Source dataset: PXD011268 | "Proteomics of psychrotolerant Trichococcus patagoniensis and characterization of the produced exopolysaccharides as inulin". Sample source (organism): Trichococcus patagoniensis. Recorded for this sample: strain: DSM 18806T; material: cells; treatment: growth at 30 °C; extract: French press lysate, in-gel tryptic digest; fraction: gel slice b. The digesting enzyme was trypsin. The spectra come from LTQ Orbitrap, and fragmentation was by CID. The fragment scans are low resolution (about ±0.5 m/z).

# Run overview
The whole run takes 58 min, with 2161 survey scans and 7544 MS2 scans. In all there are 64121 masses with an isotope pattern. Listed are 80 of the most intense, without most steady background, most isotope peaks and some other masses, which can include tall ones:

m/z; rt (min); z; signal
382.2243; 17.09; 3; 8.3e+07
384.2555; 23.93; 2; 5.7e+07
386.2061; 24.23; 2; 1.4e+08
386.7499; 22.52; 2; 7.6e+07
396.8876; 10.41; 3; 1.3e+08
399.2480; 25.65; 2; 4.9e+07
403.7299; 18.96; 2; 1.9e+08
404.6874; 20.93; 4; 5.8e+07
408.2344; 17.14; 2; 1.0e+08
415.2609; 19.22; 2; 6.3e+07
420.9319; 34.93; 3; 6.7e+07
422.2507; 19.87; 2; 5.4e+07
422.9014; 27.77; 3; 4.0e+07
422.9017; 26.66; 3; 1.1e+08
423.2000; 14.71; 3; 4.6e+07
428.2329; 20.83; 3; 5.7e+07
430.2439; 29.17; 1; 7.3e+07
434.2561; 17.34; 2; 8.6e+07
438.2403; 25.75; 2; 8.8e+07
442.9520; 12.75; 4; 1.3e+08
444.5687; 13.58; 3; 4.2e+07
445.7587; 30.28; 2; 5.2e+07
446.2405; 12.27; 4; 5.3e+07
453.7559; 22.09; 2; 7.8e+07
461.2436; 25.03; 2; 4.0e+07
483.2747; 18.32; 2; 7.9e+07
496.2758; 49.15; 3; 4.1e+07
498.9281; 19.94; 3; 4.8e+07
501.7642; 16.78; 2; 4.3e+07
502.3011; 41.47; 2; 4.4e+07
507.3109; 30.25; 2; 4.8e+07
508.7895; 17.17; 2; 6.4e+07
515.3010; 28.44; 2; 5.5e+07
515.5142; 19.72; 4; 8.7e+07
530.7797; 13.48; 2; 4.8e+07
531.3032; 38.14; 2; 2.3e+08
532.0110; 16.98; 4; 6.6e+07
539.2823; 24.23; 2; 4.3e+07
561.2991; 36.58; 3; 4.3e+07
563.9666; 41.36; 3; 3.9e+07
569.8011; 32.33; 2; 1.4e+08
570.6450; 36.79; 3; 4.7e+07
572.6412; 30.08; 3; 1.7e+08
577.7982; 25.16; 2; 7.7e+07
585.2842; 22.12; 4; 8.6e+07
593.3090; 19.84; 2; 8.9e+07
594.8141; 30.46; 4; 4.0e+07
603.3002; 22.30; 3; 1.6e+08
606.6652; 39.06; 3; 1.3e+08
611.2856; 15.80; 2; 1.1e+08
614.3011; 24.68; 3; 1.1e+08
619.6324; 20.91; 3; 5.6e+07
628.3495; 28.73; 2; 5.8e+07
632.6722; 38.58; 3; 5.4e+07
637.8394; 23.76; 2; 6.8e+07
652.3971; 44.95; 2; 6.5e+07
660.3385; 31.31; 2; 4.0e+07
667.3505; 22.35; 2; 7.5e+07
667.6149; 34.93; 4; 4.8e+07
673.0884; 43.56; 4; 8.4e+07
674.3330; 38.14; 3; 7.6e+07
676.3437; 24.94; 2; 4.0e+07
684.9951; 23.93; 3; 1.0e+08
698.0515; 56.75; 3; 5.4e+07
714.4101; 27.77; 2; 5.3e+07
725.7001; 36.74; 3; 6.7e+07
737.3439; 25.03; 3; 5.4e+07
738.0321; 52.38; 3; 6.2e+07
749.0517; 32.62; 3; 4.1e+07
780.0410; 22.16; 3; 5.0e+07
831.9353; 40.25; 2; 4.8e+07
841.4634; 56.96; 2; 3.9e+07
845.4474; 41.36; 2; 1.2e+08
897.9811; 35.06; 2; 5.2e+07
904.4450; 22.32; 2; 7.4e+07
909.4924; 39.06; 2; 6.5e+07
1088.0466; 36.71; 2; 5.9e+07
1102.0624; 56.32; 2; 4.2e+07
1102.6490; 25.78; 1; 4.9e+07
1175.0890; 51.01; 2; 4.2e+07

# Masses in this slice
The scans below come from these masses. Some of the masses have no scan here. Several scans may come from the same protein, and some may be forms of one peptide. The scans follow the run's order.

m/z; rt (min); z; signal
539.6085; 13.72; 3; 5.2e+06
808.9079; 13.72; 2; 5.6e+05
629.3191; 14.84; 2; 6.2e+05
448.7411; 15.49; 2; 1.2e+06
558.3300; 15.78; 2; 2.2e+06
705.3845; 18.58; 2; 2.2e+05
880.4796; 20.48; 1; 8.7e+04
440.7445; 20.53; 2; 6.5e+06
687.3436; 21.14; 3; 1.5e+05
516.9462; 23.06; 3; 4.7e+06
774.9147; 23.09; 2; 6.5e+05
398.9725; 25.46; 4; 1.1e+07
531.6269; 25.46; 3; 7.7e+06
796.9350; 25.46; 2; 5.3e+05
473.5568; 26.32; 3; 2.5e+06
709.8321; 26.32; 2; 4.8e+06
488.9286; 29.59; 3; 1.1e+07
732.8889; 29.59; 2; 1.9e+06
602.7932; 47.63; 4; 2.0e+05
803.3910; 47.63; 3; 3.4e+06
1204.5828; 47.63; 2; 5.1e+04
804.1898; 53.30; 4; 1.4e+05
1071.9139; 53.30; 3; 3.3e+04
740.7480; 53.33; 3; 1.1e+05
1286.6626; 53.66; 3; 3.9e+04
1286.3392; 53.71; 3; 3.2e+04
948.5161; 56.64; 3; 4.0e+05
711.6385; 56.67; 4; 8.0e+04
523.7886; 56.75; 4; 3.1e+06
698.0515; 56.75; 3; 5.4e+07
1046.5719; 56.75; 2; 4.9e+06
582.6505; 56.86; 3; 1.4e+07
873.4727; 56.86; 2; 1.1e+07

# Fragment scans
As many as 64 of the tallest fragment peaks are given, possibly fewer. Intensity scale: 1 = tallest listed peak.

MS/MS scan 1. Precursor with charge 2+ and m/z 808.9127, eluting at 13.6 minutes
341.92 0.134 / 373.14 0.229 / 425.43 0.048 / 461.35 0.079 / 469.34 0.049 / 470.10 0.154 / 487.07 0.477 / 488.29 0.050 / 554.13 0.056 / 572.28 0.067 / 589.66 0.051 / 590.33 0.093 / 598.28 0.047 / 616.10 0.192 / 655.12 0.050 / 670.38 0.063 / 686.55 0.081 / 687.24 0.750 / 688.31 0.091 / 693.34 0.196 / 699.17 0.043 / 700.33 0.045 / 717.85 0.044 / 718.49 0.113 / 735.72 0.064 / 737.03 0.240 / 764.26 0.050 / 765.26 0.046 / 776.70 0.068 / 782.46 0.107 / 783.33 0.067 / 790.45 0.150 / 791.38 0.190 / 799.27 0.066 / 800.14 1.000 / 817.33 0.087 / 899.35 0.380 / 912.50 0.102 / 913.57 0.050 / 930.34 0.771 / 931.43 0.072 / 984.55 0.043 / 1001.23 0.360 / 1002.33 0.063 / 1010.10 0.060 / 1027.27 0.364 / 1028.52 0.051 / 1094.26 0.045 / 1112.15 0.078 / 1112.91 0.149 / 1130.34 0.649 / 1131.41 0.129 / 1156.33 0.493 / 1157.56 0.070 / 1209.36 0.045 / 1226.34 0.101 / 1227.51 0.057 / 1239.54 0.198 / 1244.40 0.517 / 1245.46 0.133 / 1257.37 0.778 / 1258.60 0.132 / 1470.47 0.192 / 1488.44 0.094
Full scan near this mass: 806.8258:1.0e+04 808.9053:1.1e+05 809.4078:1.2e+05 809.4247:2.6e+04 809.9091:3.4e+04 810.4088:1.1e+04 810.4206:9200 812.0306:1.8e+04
Annotation: 1257.37 y11 | 930.34 b9 | 687.24 y6 | 1130.34 b11 | 1244.40 b12 | 1156.33 y10 | 487.07 y4 | 899.35 y8 | 1027.27 y9 | 1001.23 b10 | 737.03 y13^2 | 373.14 y3 | 1239.54 y11-H2O | 693.34 y12^2 | 1470.47 b14 | 616.10 y5 | 470.10 y4-NH3 | 341.92 b4-H2O | 1245.46 b12+i | 1131.41 b11+i | 1226.34 b12-H2O | 590.33 b6 | 688.31 y6+i | 817.33 b8 | 931.43 b9+i | 799.27 b8-H2O | 1002.33 b10+i
Likeliest peptide: SGSKTEQVIAENPEK (confidence 0.99)

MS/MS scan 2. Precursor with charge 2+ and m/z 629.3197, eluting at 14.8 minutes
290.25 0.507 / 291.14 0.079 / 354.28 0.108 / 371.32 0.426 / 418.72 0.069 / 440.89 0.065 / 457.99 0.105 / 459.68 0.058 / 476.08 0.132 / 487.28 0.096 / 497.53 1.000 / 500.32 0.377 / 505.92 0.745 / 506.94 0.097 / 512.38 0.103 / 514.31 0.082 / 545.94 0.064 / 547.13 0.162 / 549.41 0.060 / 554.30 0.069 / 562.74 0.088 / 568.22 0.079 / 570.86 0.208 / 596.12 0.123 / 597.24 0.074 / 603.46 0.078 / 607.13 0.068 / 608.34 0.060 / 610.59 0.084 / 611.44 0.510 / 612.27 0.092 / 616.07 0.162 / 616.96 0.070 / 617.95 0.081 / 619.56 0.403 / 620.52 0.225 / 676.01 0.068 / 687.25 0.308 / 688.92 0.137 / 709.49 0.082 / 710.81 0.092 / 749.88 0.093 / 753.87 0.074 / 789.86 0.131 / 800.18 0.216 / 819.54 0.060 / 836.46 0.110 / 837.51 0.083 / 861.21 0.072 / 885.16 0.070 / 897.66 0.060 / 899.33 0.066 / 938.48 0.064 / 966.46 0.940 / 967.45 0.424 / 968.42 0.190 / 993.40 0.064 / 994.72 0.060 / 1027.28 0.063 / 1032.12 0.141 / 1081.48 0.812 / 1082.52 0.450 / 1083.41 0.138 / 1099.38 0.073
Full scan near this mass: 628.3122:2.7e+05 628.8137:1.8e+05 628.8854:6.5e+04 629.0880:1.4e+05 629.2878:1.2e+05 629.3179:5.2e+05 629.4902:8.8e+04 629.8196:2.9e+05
Compared with scan 1, the neutral mass is about 359.19 Da lighter. The peaks in common include that scan's y4, y5, y6, y8 and y9. Shifted by that mass: scan 1's b8 to 457.99 (b4 here), b12 to 885.16 (b8 here).
Annotation: 687.25 y6 | 800.18 y7 | 616.07 y5 | 457.99 b4 | 487.28 y4 | 514.31 y9^2 | 616.96 y5+i | 885.16 b8 | 899.33 y8 | 440.89 b4-NH3 | 1027.28 y9
Likeliest peptide: TEQVIAENPEK (confidence 0.99)

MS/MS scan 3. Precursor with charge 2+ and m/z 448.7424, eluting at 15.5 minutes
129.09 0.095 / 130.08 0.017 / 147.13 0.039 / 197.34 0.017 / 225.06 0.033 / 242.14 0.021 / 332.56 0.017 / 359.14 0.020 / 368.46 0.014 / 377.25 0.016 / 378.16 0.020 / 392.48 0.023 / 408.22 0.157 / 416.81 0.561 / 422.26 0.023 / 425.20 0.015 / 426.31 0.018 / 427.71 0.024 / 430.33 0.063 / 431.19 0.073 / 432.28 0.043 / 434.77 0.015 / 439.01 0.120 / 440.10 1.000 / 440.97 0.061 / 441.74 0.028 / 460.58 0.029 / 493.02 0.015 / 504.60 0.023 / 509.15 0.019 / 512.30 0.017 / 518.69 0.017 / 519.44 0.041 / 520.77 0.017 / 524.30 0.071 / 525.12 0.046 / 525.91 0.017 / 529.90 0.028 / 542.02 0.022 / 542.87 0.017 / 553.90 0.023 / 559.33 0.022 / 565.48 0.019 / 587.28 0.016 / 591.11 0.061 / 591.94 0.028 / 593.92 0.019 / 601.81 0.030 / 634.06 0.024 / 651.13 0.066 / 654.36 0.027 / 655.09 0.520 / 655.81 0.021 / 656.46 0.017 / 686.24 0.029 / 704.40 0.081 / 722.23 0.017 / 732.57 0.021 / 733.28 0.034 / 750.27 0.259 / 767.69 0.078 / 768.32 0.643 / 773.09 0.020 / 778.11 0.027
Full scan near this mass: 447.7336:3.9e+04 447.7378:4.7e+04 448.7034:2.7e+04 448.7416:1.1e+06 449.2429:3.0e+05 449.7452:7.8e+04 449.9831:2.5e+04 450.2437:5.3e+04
Annotation: 440.10 precursor-H2O^2 | 768.32 y6 | 655.09 y5 | 750.27 b6 | 129.09 y1-H2O | 524.30 y4 | 651.13 b5 | 147.13 y1 | 733.28 b6-NH3 | 225.06 b2-NH3 | 242.14 b2 | 359.14 y3-H2O
Likeliest peptide: KIMM[Oxidation]MVK (confidence 0.85) / KIMMM[Oxidation]VK (confidence 0.10)
The site of the modification is ambiguous.

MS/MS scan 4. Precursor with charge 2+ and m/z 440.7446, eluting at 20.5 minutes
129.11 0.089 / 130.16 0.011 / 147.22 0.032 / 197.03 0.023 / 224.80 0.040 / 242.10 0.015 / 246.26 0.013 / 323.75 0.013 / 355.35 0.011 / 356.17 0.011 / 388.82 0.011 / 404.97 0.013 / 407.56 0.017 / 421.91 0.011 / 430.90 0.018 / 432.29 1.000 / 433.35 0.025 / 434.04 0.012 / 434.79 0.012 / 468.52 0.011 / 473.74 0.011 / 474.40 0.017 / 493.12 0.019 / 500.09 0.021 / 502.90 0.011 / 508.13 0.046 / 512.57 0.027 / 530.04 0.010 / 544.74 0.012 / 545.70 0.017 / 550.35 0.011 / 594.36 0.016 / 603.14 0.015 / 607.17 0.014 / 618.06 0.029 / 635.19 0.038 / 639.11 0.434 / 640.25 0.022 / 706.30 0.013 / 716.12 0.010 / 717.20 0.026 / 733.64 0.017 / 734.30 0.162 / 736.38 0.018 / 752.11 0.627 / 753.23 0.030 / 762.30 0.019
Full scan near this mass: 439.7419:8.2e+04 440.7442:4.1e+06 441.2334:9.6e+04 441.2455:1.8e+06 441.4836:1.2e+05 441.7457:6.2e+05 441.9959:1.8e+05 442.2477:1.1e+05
Relative to scan 3, this peptide measures about 16.00 Da lighter. Shared peaks include scan 3's y1. Moved by the same mass: scan 3's b5 to 635.19, b6 to 734.30, y4 to 508.13, y5 to 639.11, y6 to 752.11.
Annotation: 752.11 y6 | 639.11 y5 | 734.30 b6 | 129.11 y1-H2O | 508.13 y4 | 635.19 b5 | 147.22 y1 | 753.23 y6+i | 618.06 b5-NH3 | 717.20 b6-NH3 | 640.25 y5+i
Likeliest peptide: KIMMMVK (confidence 0.99)

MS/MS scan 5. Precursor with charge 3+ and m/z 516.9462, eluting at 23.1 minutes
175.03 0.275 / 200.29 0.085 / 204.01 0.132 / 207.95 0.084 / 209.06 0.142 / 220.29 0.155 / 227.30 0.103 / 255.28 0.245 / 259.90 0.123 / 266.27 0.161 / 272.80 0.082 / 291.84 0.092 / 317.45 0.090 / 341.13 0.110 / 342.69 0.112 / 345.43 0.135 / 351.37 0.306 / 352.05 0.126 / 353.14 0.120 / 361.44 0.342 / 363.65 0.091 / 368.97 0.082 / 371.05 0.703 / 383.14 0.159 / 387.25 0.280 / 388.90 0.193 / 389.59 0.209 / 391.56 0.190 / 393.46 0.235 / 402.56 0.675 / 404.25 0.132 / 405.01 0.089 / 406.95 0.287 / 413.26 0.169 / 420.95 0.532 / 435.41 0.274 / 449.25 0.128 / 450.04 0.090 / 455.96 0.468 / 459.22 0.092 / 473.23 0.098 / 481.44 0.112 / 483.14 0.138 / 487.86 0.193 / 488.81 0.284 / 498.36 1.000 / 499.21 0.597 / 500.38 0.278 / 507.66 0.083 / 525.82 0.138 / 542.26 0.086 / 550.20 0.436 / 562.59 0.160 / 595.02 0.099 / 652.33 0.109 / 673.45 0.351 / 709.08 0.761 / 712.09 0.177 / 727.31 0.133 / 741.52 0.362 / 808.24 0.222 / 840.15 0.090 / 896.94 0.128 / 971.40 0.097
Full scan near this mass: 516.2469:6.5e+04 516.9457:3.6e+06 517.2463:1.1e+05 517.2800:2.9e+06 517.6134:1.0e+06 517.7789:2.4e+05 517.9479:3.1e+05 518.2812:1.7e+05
Annotation: 709.08 y7 | 371.05 b7^2 | 420.95 b8^2 | 550.20 b11^2 | 741.52 b7 | 673.45 b13^2 | 351.37 y3 | 808.24 y8 | 204.01 y2 | 449.25 b9^2 | 652.33 y6
Likeliest peptide: SKQQIGVVGMAVM[Oxidation]GK (confidence 0.95)

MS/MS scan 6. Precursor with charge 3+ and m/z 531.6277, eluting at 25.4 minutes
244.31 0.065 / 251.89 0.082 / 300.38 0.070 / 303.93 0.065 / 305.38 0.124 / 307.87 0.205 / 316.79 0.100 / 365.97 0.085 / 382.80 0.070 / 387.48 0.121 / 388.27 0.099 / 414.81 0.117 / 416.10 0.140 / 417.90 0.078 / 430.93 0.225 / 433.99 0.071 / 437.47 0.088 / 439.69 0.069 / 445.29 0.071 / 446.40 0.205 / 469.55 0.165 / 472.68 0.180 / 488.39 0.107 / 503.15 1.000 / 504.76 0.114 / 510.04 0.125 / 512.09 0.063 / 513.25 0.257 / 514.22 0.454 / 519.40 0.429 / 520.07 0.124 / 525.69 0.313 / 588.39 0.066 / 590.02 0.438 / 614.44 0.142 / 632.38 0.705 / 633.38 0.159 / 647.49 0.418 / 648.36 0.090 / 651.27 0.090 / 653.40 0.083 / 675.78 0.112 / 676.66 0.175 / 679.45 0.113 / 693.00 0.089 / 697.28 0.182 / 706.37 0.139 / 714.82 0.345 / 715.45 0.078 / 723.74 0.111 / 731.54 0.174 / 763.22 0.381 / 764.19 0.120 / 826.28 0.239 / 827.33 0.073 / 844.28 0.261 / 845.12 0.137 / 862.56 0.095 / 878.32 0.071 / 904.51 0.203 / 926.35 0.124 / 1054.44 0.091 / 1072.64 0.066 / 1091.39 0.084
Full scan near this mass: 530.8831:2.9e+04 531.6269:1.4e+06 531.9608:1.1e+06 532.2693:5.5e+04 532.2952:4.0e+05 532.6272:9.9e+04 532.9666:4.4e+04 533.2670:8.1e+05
Annotation: 503.15 y4 | 632.38 y5 | 590.02 y10^2 | 647.49 y11^2 | 714.82 b13-H2O^2 | 307.87 b6^2 | 731.54 y6 | 633.38 y5+i | 614.44 b6 or y5-H2O | 316.79 y5^2 | 862.56 b8 | 715.45 b7 | 878.32 y7 | 300.38 b3 | 439.69 y7^2 | 1072.64 b10-H2O
Likeliest peptide: EGLDKATFVESIRK (confidence 0.99)

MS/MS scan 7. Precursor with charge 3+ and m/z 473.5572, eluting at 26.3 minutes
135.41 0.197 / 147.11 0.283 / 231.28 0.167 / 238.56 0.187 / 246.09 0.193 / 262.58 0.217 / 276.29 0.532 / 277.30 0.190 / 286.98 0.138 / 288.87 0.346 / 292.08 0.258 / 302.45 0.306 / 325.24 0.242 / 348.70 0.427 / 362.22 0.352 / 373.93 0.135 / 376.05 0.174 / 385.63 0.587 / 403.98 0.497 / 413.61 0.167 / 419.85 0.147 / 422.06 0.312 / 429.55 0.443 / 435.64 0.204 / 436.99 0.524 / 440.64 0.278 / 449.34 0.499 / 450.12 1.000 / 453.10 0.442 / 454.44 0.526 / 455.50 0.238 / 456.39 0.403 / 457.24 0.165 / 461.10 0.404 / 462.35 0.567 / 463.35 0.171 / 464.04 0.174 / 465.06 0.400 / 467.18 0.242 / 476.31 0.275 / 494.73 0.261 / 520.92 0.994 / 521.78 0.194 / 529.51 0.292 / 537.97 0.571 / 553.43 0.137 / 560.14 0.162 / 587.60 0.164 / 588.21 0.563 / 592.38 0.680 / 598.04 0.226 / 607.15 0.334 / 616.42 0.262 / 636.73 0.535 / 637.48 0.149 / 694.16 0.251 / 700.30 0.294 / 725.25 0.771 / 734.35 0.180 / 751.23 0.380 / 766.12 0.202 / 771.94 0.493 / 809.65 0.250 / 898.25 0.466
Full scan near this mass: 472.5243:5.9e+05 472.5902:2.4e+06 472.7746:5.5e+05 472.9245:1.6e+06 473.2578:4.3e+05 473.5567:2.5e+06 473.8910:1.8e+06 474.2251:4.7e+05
Annotation: 450.12 y3 | 725.25 y6 | 588.21 y10^2 | 898.25 b8 | 751.23 b7 | 440.64 b8-H2O^2 | 476.31 b9-H2O^2 | 694.16 b6 | 467.18 a4 | 376.05 b7^2
Likeliest peptide: IMSYAQGFAQM[Oxidation]R (confidence 0.95)

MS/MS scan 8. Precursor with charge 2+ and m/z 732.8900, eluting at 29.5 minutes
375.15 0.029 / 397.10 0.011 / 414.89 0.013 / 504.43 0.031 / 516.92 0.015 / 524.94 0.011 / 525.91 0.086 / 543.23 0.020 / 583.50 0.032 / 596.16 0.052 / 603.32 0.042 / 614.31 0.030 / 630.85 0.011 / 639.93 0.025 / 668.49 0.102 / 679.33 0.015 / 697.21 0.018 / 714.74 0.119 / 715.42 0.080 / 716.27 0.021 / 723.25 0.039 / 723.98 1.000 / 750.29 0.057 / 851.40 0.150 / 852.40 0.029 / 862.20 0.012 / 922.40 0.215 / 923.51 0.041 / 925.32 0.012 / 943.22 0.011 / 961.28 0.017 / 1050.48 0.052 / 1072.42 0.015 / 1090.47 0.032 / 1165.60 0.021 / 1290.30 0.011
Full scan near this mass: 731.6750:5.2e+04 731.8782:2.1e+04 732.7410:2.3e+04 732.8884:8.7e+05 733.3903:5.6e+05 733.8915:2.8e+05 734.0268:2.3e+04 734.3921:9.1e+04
Compared with scan 6, this peptide measures about 128.10 Da lighter. Shared peaks include that scan's b7. Shifted by that mass, divided by the ion's charge: that scan's y4 to 375.15 (y3 here), y6 to 603.32 (y5 here), y7 to 750.29 (y6 here), y10^2 to 525.91 (y9^2 here), y11^2 to 583.50 (y10^2 here).
Annotation: 723.98 precursor-H2O^2 | 922.40 y8 | 851.40 y7 | 668.49 y12^2 | 525.91 y9^2 | 715.42 b7 | 750.29 y6 | 596.16 b6-H2O | 1050.48 y9 | 603.32 y5 | 923.51 y8+i | 583.50 y10^2 | 1090.47 b10 | 614.31 b6 | 375.15 y3 | 852.40 y7+i | 639.93 y11^2 | 1165.60 y10 | 716.27 b7+i | 543.23 b5 | 397.10 b4-H2O
Likeliest peptide: EGLDKATFVESIR (confidence 0.99)

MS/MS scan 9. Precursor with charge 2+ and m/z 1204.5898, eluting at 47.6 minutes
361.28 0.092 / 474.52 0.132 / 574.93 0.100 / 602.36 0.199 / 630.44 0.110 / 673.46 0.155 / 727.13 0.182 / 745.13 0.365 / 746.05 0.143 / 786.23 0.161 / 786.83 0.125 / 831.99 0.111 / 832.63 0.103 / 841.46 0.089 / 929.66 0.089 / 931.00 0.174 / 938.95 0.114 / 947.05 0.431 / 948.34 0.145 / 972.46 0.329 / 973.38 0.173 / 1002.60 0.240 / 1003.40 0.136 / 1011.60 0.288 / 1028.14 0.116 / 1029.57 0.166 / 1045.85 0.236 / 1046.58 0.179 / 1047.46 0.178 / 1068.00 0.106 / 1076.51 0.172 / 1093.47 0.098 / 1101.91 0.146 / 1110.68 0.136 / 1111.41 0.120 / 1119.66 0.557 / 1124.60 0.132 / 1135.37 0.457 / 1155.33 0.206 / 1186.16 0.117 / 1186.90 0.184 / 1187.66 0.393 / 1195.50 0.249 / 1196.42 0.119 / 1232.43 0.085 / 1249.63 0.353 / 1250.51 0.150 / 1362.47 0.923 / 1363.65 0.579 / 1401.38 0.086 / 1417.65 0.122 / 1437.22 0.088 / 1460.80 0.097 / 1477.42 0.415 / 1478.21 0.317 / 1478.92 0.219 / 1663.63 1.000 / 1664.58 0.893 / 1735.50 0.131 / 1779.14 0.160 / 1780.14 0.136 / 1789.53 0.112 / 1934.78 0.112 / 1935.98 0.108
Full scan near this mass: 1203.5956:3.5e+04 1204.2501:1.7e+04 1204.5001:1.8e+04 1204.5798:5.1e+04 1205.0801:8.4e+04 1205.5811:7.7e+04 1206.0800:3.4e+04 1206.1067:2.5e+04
Annotation: 1663.63 y13 | 1362.47 y11 | 1664.58 y13+i | 1363.65 y11+i | 1119.66 y18^2 | 1135.37 y9 | 947.05 y15^2 | 1477.42 y12 | 745.13 b7 | 1249.63 y10 | 972.46 y8 | 1011.60 y16^2 | 1195.50 precursor-H2O^2 | 602.36 y4 | 727.13 b7-H2O | 931.00 b8 | 973.38 y8+i | 786.23 y6 | 1250.51 y10+i | 746.05 b7+i | 1735.50 b15 | 1028.14 b9-H2O | 1934.78 b17 | 1789.53 b16-NH3 | 832.63 y13^2 | 361.28 y2 | 1232.43 y10-NH3
Likeliest peptide: VASEENDWDLNYGEIAKIWR (confidence 0.99)

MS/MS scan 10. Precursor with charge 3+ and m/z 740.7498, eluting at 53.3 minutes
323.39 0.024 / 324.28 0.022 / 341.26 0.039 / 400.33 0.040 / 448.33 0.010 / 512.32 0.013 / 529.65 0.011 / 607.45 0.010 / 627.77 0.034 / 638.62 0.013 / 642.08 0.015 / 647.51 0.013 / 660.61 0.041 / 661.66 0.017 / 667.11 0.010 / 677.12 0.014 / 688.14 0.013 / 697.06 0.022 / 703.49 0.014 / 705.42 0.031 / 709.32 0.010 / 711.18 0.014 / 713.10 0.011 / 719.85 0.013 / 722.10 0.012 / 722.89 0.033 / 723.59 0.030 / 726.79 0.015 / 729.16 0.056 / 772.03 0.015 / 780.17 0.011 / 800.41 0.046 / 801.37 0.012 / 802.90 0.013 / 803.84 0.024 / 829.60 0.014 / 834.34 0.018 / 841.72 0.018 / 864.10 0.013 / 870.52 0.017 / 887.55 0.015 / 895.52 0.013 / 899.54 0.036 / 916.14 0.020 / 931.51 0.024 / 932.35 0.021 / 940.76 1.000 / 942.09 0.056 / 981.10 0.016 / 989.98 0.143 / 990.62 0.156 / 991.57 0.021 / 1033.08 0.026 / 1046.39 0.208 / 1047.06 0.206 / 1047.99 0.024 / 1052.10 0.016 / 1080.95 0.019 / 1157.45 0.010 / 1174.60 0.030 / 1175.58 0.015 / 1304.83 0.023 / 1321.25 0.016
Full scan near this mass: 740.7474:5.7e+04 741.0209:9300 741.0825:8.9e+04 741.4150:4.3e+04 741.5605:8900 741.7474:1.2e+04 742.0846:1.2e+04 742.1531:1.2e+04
Annotation: 940.76 y16^2 | 1047.06 y18^2 | 989.98 y17^2 | 800.41 y7 | 660.61 y17^3 | 400.33 y3 | 341.26 b3 | 1174.60 b10 | 323.39 b3-H2O | 931.51 y16-H2O^2 | 1304.83 y11 | 801.37 y7+i
Likeliest peptide: KLVPTYTIEEFVASLEKPR (confidence 0.99)

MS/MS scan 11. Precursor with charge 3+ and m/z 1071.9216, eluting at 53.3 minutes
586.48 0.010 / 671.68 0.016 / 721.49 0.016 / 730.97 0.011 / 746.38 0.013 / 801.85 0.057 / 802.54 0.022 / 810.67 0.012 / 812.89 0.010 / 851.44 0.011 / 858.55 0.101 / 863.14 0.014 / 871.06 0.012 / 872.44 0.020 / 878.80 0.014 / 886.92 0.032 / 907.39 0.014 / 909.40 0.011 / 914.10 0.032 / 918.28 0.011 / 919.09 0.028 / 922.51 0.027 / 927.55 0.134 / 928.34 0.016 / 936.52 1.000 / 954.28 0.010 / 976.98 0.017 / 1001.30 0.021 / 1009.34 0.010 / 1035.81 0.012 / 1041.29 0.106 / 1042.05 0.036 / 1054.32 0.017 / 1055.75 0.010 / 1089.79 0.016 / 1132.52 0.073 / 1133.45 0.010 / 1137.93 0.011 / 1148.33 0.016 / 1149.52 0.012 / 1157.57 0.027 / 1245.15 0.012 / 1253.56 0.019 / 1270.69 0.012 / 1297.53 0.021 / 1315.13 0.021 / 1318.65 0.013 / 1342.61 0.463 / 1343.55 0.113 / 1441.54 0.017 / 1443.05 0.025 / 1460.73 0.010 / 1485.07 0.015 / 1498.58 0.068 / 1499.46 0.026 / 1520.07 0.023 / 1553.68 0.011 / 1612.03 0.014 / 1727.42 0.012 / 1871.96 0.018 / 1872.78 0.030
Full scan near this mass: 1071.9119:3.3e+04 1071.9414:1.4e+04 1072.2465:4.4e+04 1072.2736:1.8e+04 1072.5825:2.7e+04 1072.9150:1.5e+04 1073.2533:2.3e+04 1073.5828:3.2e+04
Annotation: 936.52 b19^2 | 1342.61 y12 | 927.55 b19-H2O^2 | 1343.55 y12+i | 1041.29 b21^2 | 858.55 b17^2 | 1132.52 y10 | 1498.58 y14 | 801.85 b16^2 | 886.92 b18^2 | 922.51 y8 | 1157.57 y22^2 | 1499.46 y14+i | 1520.07 b30^2 | 1315.13 y24^2 | 1001.30 b10 | 872.44 a9 | 1133.45 y10+i
Likeliest peptide: AGNKGTGKWTSQSALDLGVPLPLITESVFAR (confidence 0.99)

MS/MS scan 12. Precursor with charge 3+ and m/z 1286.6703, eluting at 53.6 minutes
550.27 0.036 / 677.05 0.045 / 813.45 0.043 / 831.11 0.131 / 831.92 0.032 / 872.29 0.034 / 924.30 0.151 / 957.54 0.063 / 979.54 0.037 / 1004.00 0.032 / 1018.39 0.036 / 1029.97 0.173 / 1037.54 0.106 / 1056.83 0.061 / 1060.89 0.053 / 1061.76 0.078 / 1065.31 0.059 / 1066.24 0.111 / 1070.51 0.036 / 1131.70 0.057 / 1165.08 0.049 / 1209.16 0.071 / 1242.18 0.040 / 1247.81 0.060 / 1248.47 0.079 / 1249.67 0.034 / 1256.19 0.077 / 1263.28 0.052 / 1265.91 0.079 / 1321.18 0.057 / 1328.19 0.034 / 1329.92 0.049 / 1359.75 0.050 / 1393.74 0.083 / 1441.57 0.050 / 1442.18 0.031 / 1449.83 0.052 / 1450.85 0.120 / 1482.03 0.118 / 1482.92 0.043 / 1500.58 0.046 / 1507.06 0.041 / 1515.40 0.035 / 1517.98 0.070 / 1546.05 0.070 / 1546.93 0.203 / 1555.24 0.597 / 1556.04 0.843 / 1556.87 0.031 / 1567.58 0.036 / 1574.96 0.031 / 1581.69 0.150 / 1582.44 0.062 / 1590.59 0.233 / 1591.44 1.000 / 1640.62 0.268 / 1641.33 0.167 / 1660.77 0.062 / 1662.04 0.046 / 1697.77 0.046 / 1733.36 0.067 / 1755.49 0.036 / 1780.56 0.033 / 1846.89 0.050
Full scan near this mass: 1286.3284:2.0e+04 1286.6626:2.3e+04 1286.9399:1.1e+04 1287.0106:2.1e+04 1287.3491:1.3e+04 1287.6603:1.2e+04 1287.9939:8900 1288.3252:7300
Annotation: 1555.24 y30^2 | 1640.62 y32^2 | 1590.59 y31^2 | 1029.97 y20^2 | 924.30 y18^2 | 1581.69 b15-H2O or y31-H2O^2 | 831.11 y16^2 | 1037.54 y30^3 | 1393.74 y27^2 | 957.54 y10 | 1660.77 y16 | 1846.89 y18 | 1165.08 y23^2 | 1507.06 y29^2 | 1070.51 y11
Likeliest peptide: DAYDLVAPILEQISAKAPDGEPC[Carbamidomethyl]VAYIGKGGAGHFVK isolated at M+1 (confidence 0.70)

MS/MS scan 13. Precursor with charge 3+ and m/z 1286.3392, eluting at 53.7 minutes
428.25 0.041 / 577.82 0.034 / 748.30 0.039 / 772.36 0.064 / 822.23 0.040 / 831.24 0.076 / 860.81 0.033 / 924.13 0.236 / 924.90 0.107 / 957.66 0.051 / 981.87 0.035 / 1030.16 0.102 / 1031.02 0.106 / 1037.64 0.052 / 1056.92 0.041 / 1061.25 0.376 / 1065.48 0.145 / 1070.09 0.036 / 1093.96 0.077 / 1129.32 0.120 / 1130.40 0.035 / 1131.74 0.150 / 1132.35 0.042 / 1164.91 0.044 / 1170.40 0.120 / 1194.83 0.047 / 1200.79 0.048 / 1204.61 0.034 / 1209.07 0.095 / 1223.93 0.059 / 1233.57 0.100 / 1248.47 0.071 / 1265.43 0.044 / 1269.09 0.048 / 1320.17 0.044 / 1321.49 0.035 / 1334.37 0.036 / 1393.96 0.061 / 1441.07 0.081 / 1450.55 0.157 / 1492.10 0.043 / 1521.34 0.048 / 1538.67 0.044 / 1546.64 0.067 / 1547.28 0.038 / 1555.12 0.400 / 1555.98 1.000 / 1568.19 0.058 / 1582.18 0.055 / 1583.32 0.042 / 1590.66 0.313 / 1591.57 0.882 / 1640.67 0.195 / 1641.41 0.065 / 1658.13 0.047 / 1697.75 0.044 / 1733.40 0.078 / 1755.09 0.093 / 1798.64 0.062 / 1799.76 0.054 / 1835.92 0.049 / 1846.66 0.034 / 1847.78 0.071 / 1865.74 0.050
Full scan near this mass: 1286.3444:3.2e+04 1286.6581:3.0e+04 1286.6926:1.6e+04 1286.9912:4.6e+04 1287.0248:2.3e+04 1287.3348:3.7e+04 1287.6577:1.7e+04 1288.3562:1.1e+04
Annotation: 1555.12 y30^2 | 1061.25 y31^3 | 1590.66 y31^2 | 924.13 y18^2 | 1640.67 y32^2 | 1450.55 y28^2 or b27^2 | 1131.74 y33^3 | 1065.48 y21^2 | 1170.40 y34^3 | 1129.32 y22^2 | 1030.16 y20^2 | 1233.57 y12 | 1209.07 y24^2 | 772.36 y8 | 957.66 y10 | 1835.92 y35^2 | 1200.79 b11 | 1265.43 y25^2 | 748.30 b7
Likeliest peptide: DAYDLVAPILEQISAKAPDGEPC[Carbamidomethyl]VAYIGKGGAGHFVK (confidence 0.90)

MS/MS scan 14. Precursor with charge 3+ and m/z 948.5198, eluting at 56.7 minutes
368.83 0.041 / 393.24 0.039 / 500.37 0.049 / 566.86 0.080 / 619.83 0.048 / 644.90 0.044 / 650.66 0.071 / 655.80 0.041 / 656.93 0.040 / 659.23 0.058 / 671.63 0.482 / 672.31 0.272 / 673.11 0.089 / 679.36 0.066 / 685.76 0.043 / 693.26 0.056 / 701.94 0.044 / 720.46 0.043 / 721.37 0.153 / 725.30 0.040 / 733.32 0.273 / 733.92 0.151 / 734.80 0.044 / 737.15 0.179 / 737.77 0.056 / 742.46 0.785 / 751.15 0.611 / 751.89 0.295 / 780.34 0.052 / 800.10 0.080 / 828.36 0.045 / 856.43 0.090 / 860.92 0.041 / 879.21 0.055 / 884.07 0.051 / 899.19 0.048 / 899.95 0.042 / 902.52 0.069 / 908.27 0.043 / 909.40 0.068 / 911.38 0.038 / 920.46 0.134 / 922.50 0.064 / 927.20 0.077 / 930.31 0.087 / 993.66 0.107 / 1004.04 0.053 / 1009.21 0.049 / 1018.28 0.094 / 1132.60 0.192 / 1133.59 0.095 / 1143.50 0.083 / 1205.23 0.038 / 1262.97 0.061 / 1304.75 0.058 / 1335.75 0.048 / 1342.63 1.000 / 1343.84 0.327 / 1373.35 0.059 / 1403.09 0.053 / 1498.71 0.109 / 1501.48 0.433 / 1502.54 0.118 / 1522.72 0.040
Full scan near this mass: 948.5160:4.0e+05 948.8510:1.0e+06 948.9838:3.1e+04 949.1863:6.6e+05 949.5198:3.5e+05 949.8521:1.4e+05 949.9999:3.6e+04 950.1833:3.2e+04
Compared with scan 11, the neutral mass is about 370.21 Da lighter. Recurring here: scan 11's y8, y10, y12 and y14. Shifted by that mass, divided by the ion's charge: that scan's b18^2 to 701.94 (b14^2 here), b19^2 to 751.15 (b15^2 here), b21^2 to 856.43 (b17^2 here).
Annotation: 1342.63 y12 | 742.46 b15-H2O^2 | 751.15 b15^2 | 671.63 y12^2 | 1501.48 b15 | 1132.60 y10 | 721.37 y13^2 | 920.46 y17^2 | 1502.54 b15+i | 1498.71 y14 | 1133.59 y10+i | 1018.28 b20^2 | 856.43 b17^2 | 566.86 y10^2 | 800.10 b16^2 | 922.50 y8 | 828.36 b8-H2O | 701.94 b14^2 | 393.24 y3
Likeliest peptide: GTGKWTSQSALDLGVPLPLITESVFAR (confidence 0.90)

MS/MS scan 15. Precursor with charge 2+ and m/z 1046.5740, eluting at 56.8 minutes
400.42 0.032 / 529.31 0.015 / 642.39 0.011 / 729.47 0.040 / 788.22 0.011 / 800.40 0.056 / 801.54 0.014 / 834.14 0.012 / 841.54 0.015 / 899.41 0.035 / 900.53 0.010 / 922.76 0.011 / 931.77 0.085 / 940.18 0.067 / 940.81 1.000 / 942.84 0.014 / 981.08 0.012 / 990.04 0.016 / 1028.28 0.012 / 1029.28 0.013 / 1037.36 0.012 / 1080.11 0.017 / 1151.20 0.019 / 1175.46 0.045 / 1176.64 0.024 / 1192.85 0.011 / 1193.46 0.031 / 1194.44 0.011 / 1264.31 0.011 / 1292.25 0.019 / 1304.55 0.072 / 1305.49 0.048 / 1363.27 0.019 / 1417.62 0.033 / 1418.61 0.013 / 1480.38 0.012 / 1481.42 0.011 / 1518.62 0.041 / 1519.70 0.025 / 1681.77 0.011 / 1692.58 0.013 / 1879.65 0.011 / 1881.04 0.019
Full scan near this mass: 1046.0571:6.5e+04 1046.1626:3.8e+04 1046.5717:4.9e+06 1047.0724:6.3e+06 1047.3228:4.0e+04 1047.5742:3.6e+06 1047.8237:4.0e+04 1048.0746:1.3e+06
Against scan 10, the neutral mass is about 128.09 Da lighter. Shared peaks include that scan's y3, y7, y11 and y16^2.
Annotation: 940.81 y16^2 | 931.77 y16-H2O^2 or y16-NH3^2 | 1304.55 y11 | 800.40 y7 | 1305.49 y11+i | 1518.62 y13 | 729.47 y6 | 1417.62 y12 | 400.42 y3 | 1193.46 b10 | 1519.70 y13+i | 801.54 y7+i | 1418.61 y12+i | 1194.44 b10+i
Likeliest peptide: LVPTYTIEEFVASLEKPR (confidence 0.99)

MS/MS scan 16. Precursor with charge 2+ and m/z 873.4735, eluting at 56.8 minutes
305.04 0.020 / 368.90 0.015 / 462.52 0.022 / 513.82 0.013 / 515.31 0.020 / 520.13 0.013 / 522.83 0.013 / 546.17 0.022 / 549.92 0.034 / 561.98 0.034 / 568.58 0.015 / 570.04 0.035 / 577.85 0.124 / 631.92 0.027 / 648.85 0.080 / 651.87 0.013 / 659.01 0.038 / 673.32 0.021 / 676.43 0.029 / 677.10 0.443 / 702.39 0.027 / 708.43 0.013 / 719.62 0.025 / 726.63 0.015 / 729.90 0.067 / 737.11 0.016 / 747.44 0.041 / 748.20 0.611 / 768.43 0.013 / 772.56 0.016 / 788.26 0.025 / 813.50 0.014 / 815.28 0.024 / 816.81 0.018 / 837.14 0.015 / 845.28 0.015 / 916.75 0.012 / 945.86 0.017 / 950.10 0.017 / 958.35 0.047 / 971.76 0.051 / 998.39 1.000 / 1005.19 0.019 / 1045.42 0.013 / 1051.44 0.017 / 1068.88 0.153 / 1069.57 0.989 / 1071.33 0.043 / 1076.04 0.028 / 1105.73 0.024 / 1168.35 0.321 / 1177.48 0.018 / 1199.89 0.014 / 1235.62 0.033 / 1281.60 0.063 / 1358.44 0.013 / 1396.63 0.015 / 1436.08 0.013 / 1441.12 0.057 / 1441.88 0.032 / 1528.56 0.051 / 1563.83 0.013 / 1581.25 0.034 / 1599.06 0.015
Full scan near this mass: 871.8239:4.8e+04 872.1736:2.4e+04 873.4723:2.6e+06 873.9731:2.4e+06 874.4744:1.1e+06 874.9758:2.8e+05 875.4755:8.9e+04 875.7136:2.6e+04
Annotation: 998.39 y9 | 1069.57 y10 | 748.20 b7 | 677.10 b6 | 1168.35 y11 | 577.85 b5 | 1281.60 y12 | 1528.56 b14 | 958.35 b9 | 1071.33 b10 | 659.01 b6-H2O | 549.92 a5 | 788.26 y7 | 546.17 y5 | 305.04 y3 | 845.28 b8
Likeliest peptide: DAYDLVAPILEQISAK (confidence 0.99)

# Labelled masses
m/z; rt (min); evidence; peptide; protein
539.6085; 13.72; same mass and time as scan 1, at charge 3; SGSKTEQVIAENPEK; 6-phosphogluconate dehydrogenase, decarboxylating (A0A2T5ILF1)
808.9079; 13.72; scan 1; SGSKTEQVIAENPEK; 6-phosphogluconate dehydrogenase, decarboxylating (A0A2T5ILF1)
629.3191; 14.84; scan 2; TEQVIAENPEK; 6-phosphogluconate dehydrogenase, decarboxylating (A0A2T5ILF1)
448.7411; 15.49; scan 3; KIMM[Oxidation]MVK (site uncertain); 6-phosphogluconate dehydrogenase, decarboxylating (A0A2T5ILF1)
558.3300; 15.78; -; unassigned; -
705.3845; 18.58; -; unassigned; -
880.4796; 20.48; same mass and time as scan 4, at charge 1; KIMMMVK; 6-phosphogluconate dehydrogenase, decarboxylating (A0A2T5ILF1)
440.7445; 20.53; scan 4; KIMMMVK; 6-phosphogluconate dehydrogenase, decarboxylating (A0A2T5ILF1)
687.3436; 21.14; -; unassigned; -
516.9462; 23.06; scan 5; SKQQIGVVGMAVM[Oxidation]GK; 6-phosphogluconate dehydrogenase, decarboxylating (A0A2T5ILF1)
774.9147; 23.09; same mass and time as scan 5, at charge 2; SKQQIGVVGMAVM[Oxidation]GK; 6-phosphogluconate dehydrogenase, decarboxylating (A0A2T5ILF1)
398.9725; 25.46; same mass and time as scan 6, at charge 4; EGLDKATFVESIRK; 6-phosphogluconate dehydrogenase, decarboxylating (A0A2T5ILF1)
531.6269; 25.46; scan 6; EGLDKATFVESIRK; 6-phosphogluconate dehydrogenase, decarboxylating (A0A2T5ILF1)
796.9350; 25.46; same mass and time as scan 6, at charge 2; EGLDKATFVESIRK; 6-phosphogluconate dehydrogenase, decarboxylating (A0A2T5ILF1)
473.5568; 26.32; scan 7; IMSYAQGFAQM[Oxidation]R; 6-phosphogluconate dehydrogenase, decarboxylating (A0A2T5ILF1)
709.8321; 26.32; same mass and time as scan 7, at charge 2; IMSYAQGFAQM[Oxidation]R; 6-phosphogluconate dehydrogenase, decarboxylating (A0A2T5ILF1)
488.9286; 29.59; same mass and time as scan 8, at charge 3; EGLDKATFVESIR; 6-phosphogluconate dehydrogenase, decarboxylating (A0A2T5ILF1)
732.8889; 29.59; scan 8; EGLDKATFVESIR; 6-phosphogluconate dehydrogenase, decarboxylating (A0A2T5ILF1)
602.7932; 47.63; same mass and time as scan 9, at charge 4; VASEENDWDLNYGEIAKIWR; 6-phosphogluconate dehydrogenase, decarboxylating (A0A2T5ILF1)
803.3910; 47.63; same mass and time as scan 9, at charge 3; VASEENDWDLNYGEIAKIWR; 6-phosphogluconate dehydrogenase, decarboxylating (A0A2T5ILF1)
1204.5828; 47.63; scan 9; VASEENDWDLNYGEIAKIWR; 6-phosphogluconate dehydrogenase, decarboxylating (A0A2T5ILF1)
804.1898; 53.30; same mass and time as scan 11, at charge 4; AGNKGTGKWTSQSALDLGVPLPLITESVFAR; 6-phosphogluconate dehydrogenase, decarboxylating (A0A2T5ILF1)
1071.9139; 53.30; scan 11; AGNKGTGKWTSQSALDLGVPLPLITESVFAR; 6-phosphogluconate dehydrogenase, decarboxylating (A0A2T5ILF1)
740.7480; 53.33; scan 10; KLVPTYTIEEFVASLEKPR; 6-phosphogluconate dehydrogenase, decarboxylating (A0A2T5ILF1)
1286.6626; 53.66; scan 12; DAYDLVAPILEQISAKAPDGEPC[Carbamidomethyl]VAYIGKGGAGHFVK isolated at M+1 (uncertain); 6-phosphogluconate dehydrogenase, decarboxylating (A0A2T5ILF1), if the peptide is right
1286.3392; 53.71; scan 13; DAYDLVAPILEQISAKAPDGEPC[Carbamidomethyl]VAYIGKGGAGHFVK; 6-phosphogluconate dehydrogenase, decarboxylating (A0A2T5ILF1)
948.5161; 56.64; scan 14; GTGKWTSQSALDLGVPLPLITESVFAR; 6-phosphogluconate dehydrogenase, decarboxylating (A0A2T5ILF1)
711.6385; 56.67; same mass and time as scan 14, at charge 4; GTGKWTSQSALDLGVPLPLITESVFAR; 6-phosphogluconate dehydrogenase, decarboxylating (A0A2T5ILF1)
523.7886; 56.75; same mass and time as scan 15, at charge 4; LVPTYTIEEFVASLEKPR; 6-phosphogluconate dehydrogenase, decarboxylating (A0A2T5ILF1)
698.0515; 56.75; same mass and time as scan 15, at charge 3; LVPTYTIEEFVASLEKPR; 6-phosphogluconate dehydrogenase, decarboxylating (A0A2T5ILF1)
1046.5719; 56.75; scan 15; LVPTYTIEEFVASLEKPR; 6-phosphogluconate dehydrogenase, decarboxylating (A0A2T5ILF1)
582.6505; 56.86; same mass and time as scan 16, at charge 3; DAYDLVAPILEQISAK; 6-phosphogluconate dehydrogenase, decarboxylating (A0A2T5ILF1)
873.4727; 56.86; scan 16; DAYDLVAPILEQISAK; 6-phosphogluconate dehydrogenase, decarboxylating (A0A2T5ILF1)

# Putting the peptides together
- Scans 1, 2, 3, 4, 5, 6, 7, 8, 9, 10, 11, 13, 14, 15 and 16: 14 peptides of 6-phosphogluconate dehydrogenase, decarboxylating (C8U37_10721, A0A2T5ILF1). These scans cover residues 2-16, 35-75, 147-183, 258-288, 313-326 and 333-364 of its 478 residues. Scan 12 may belong here too.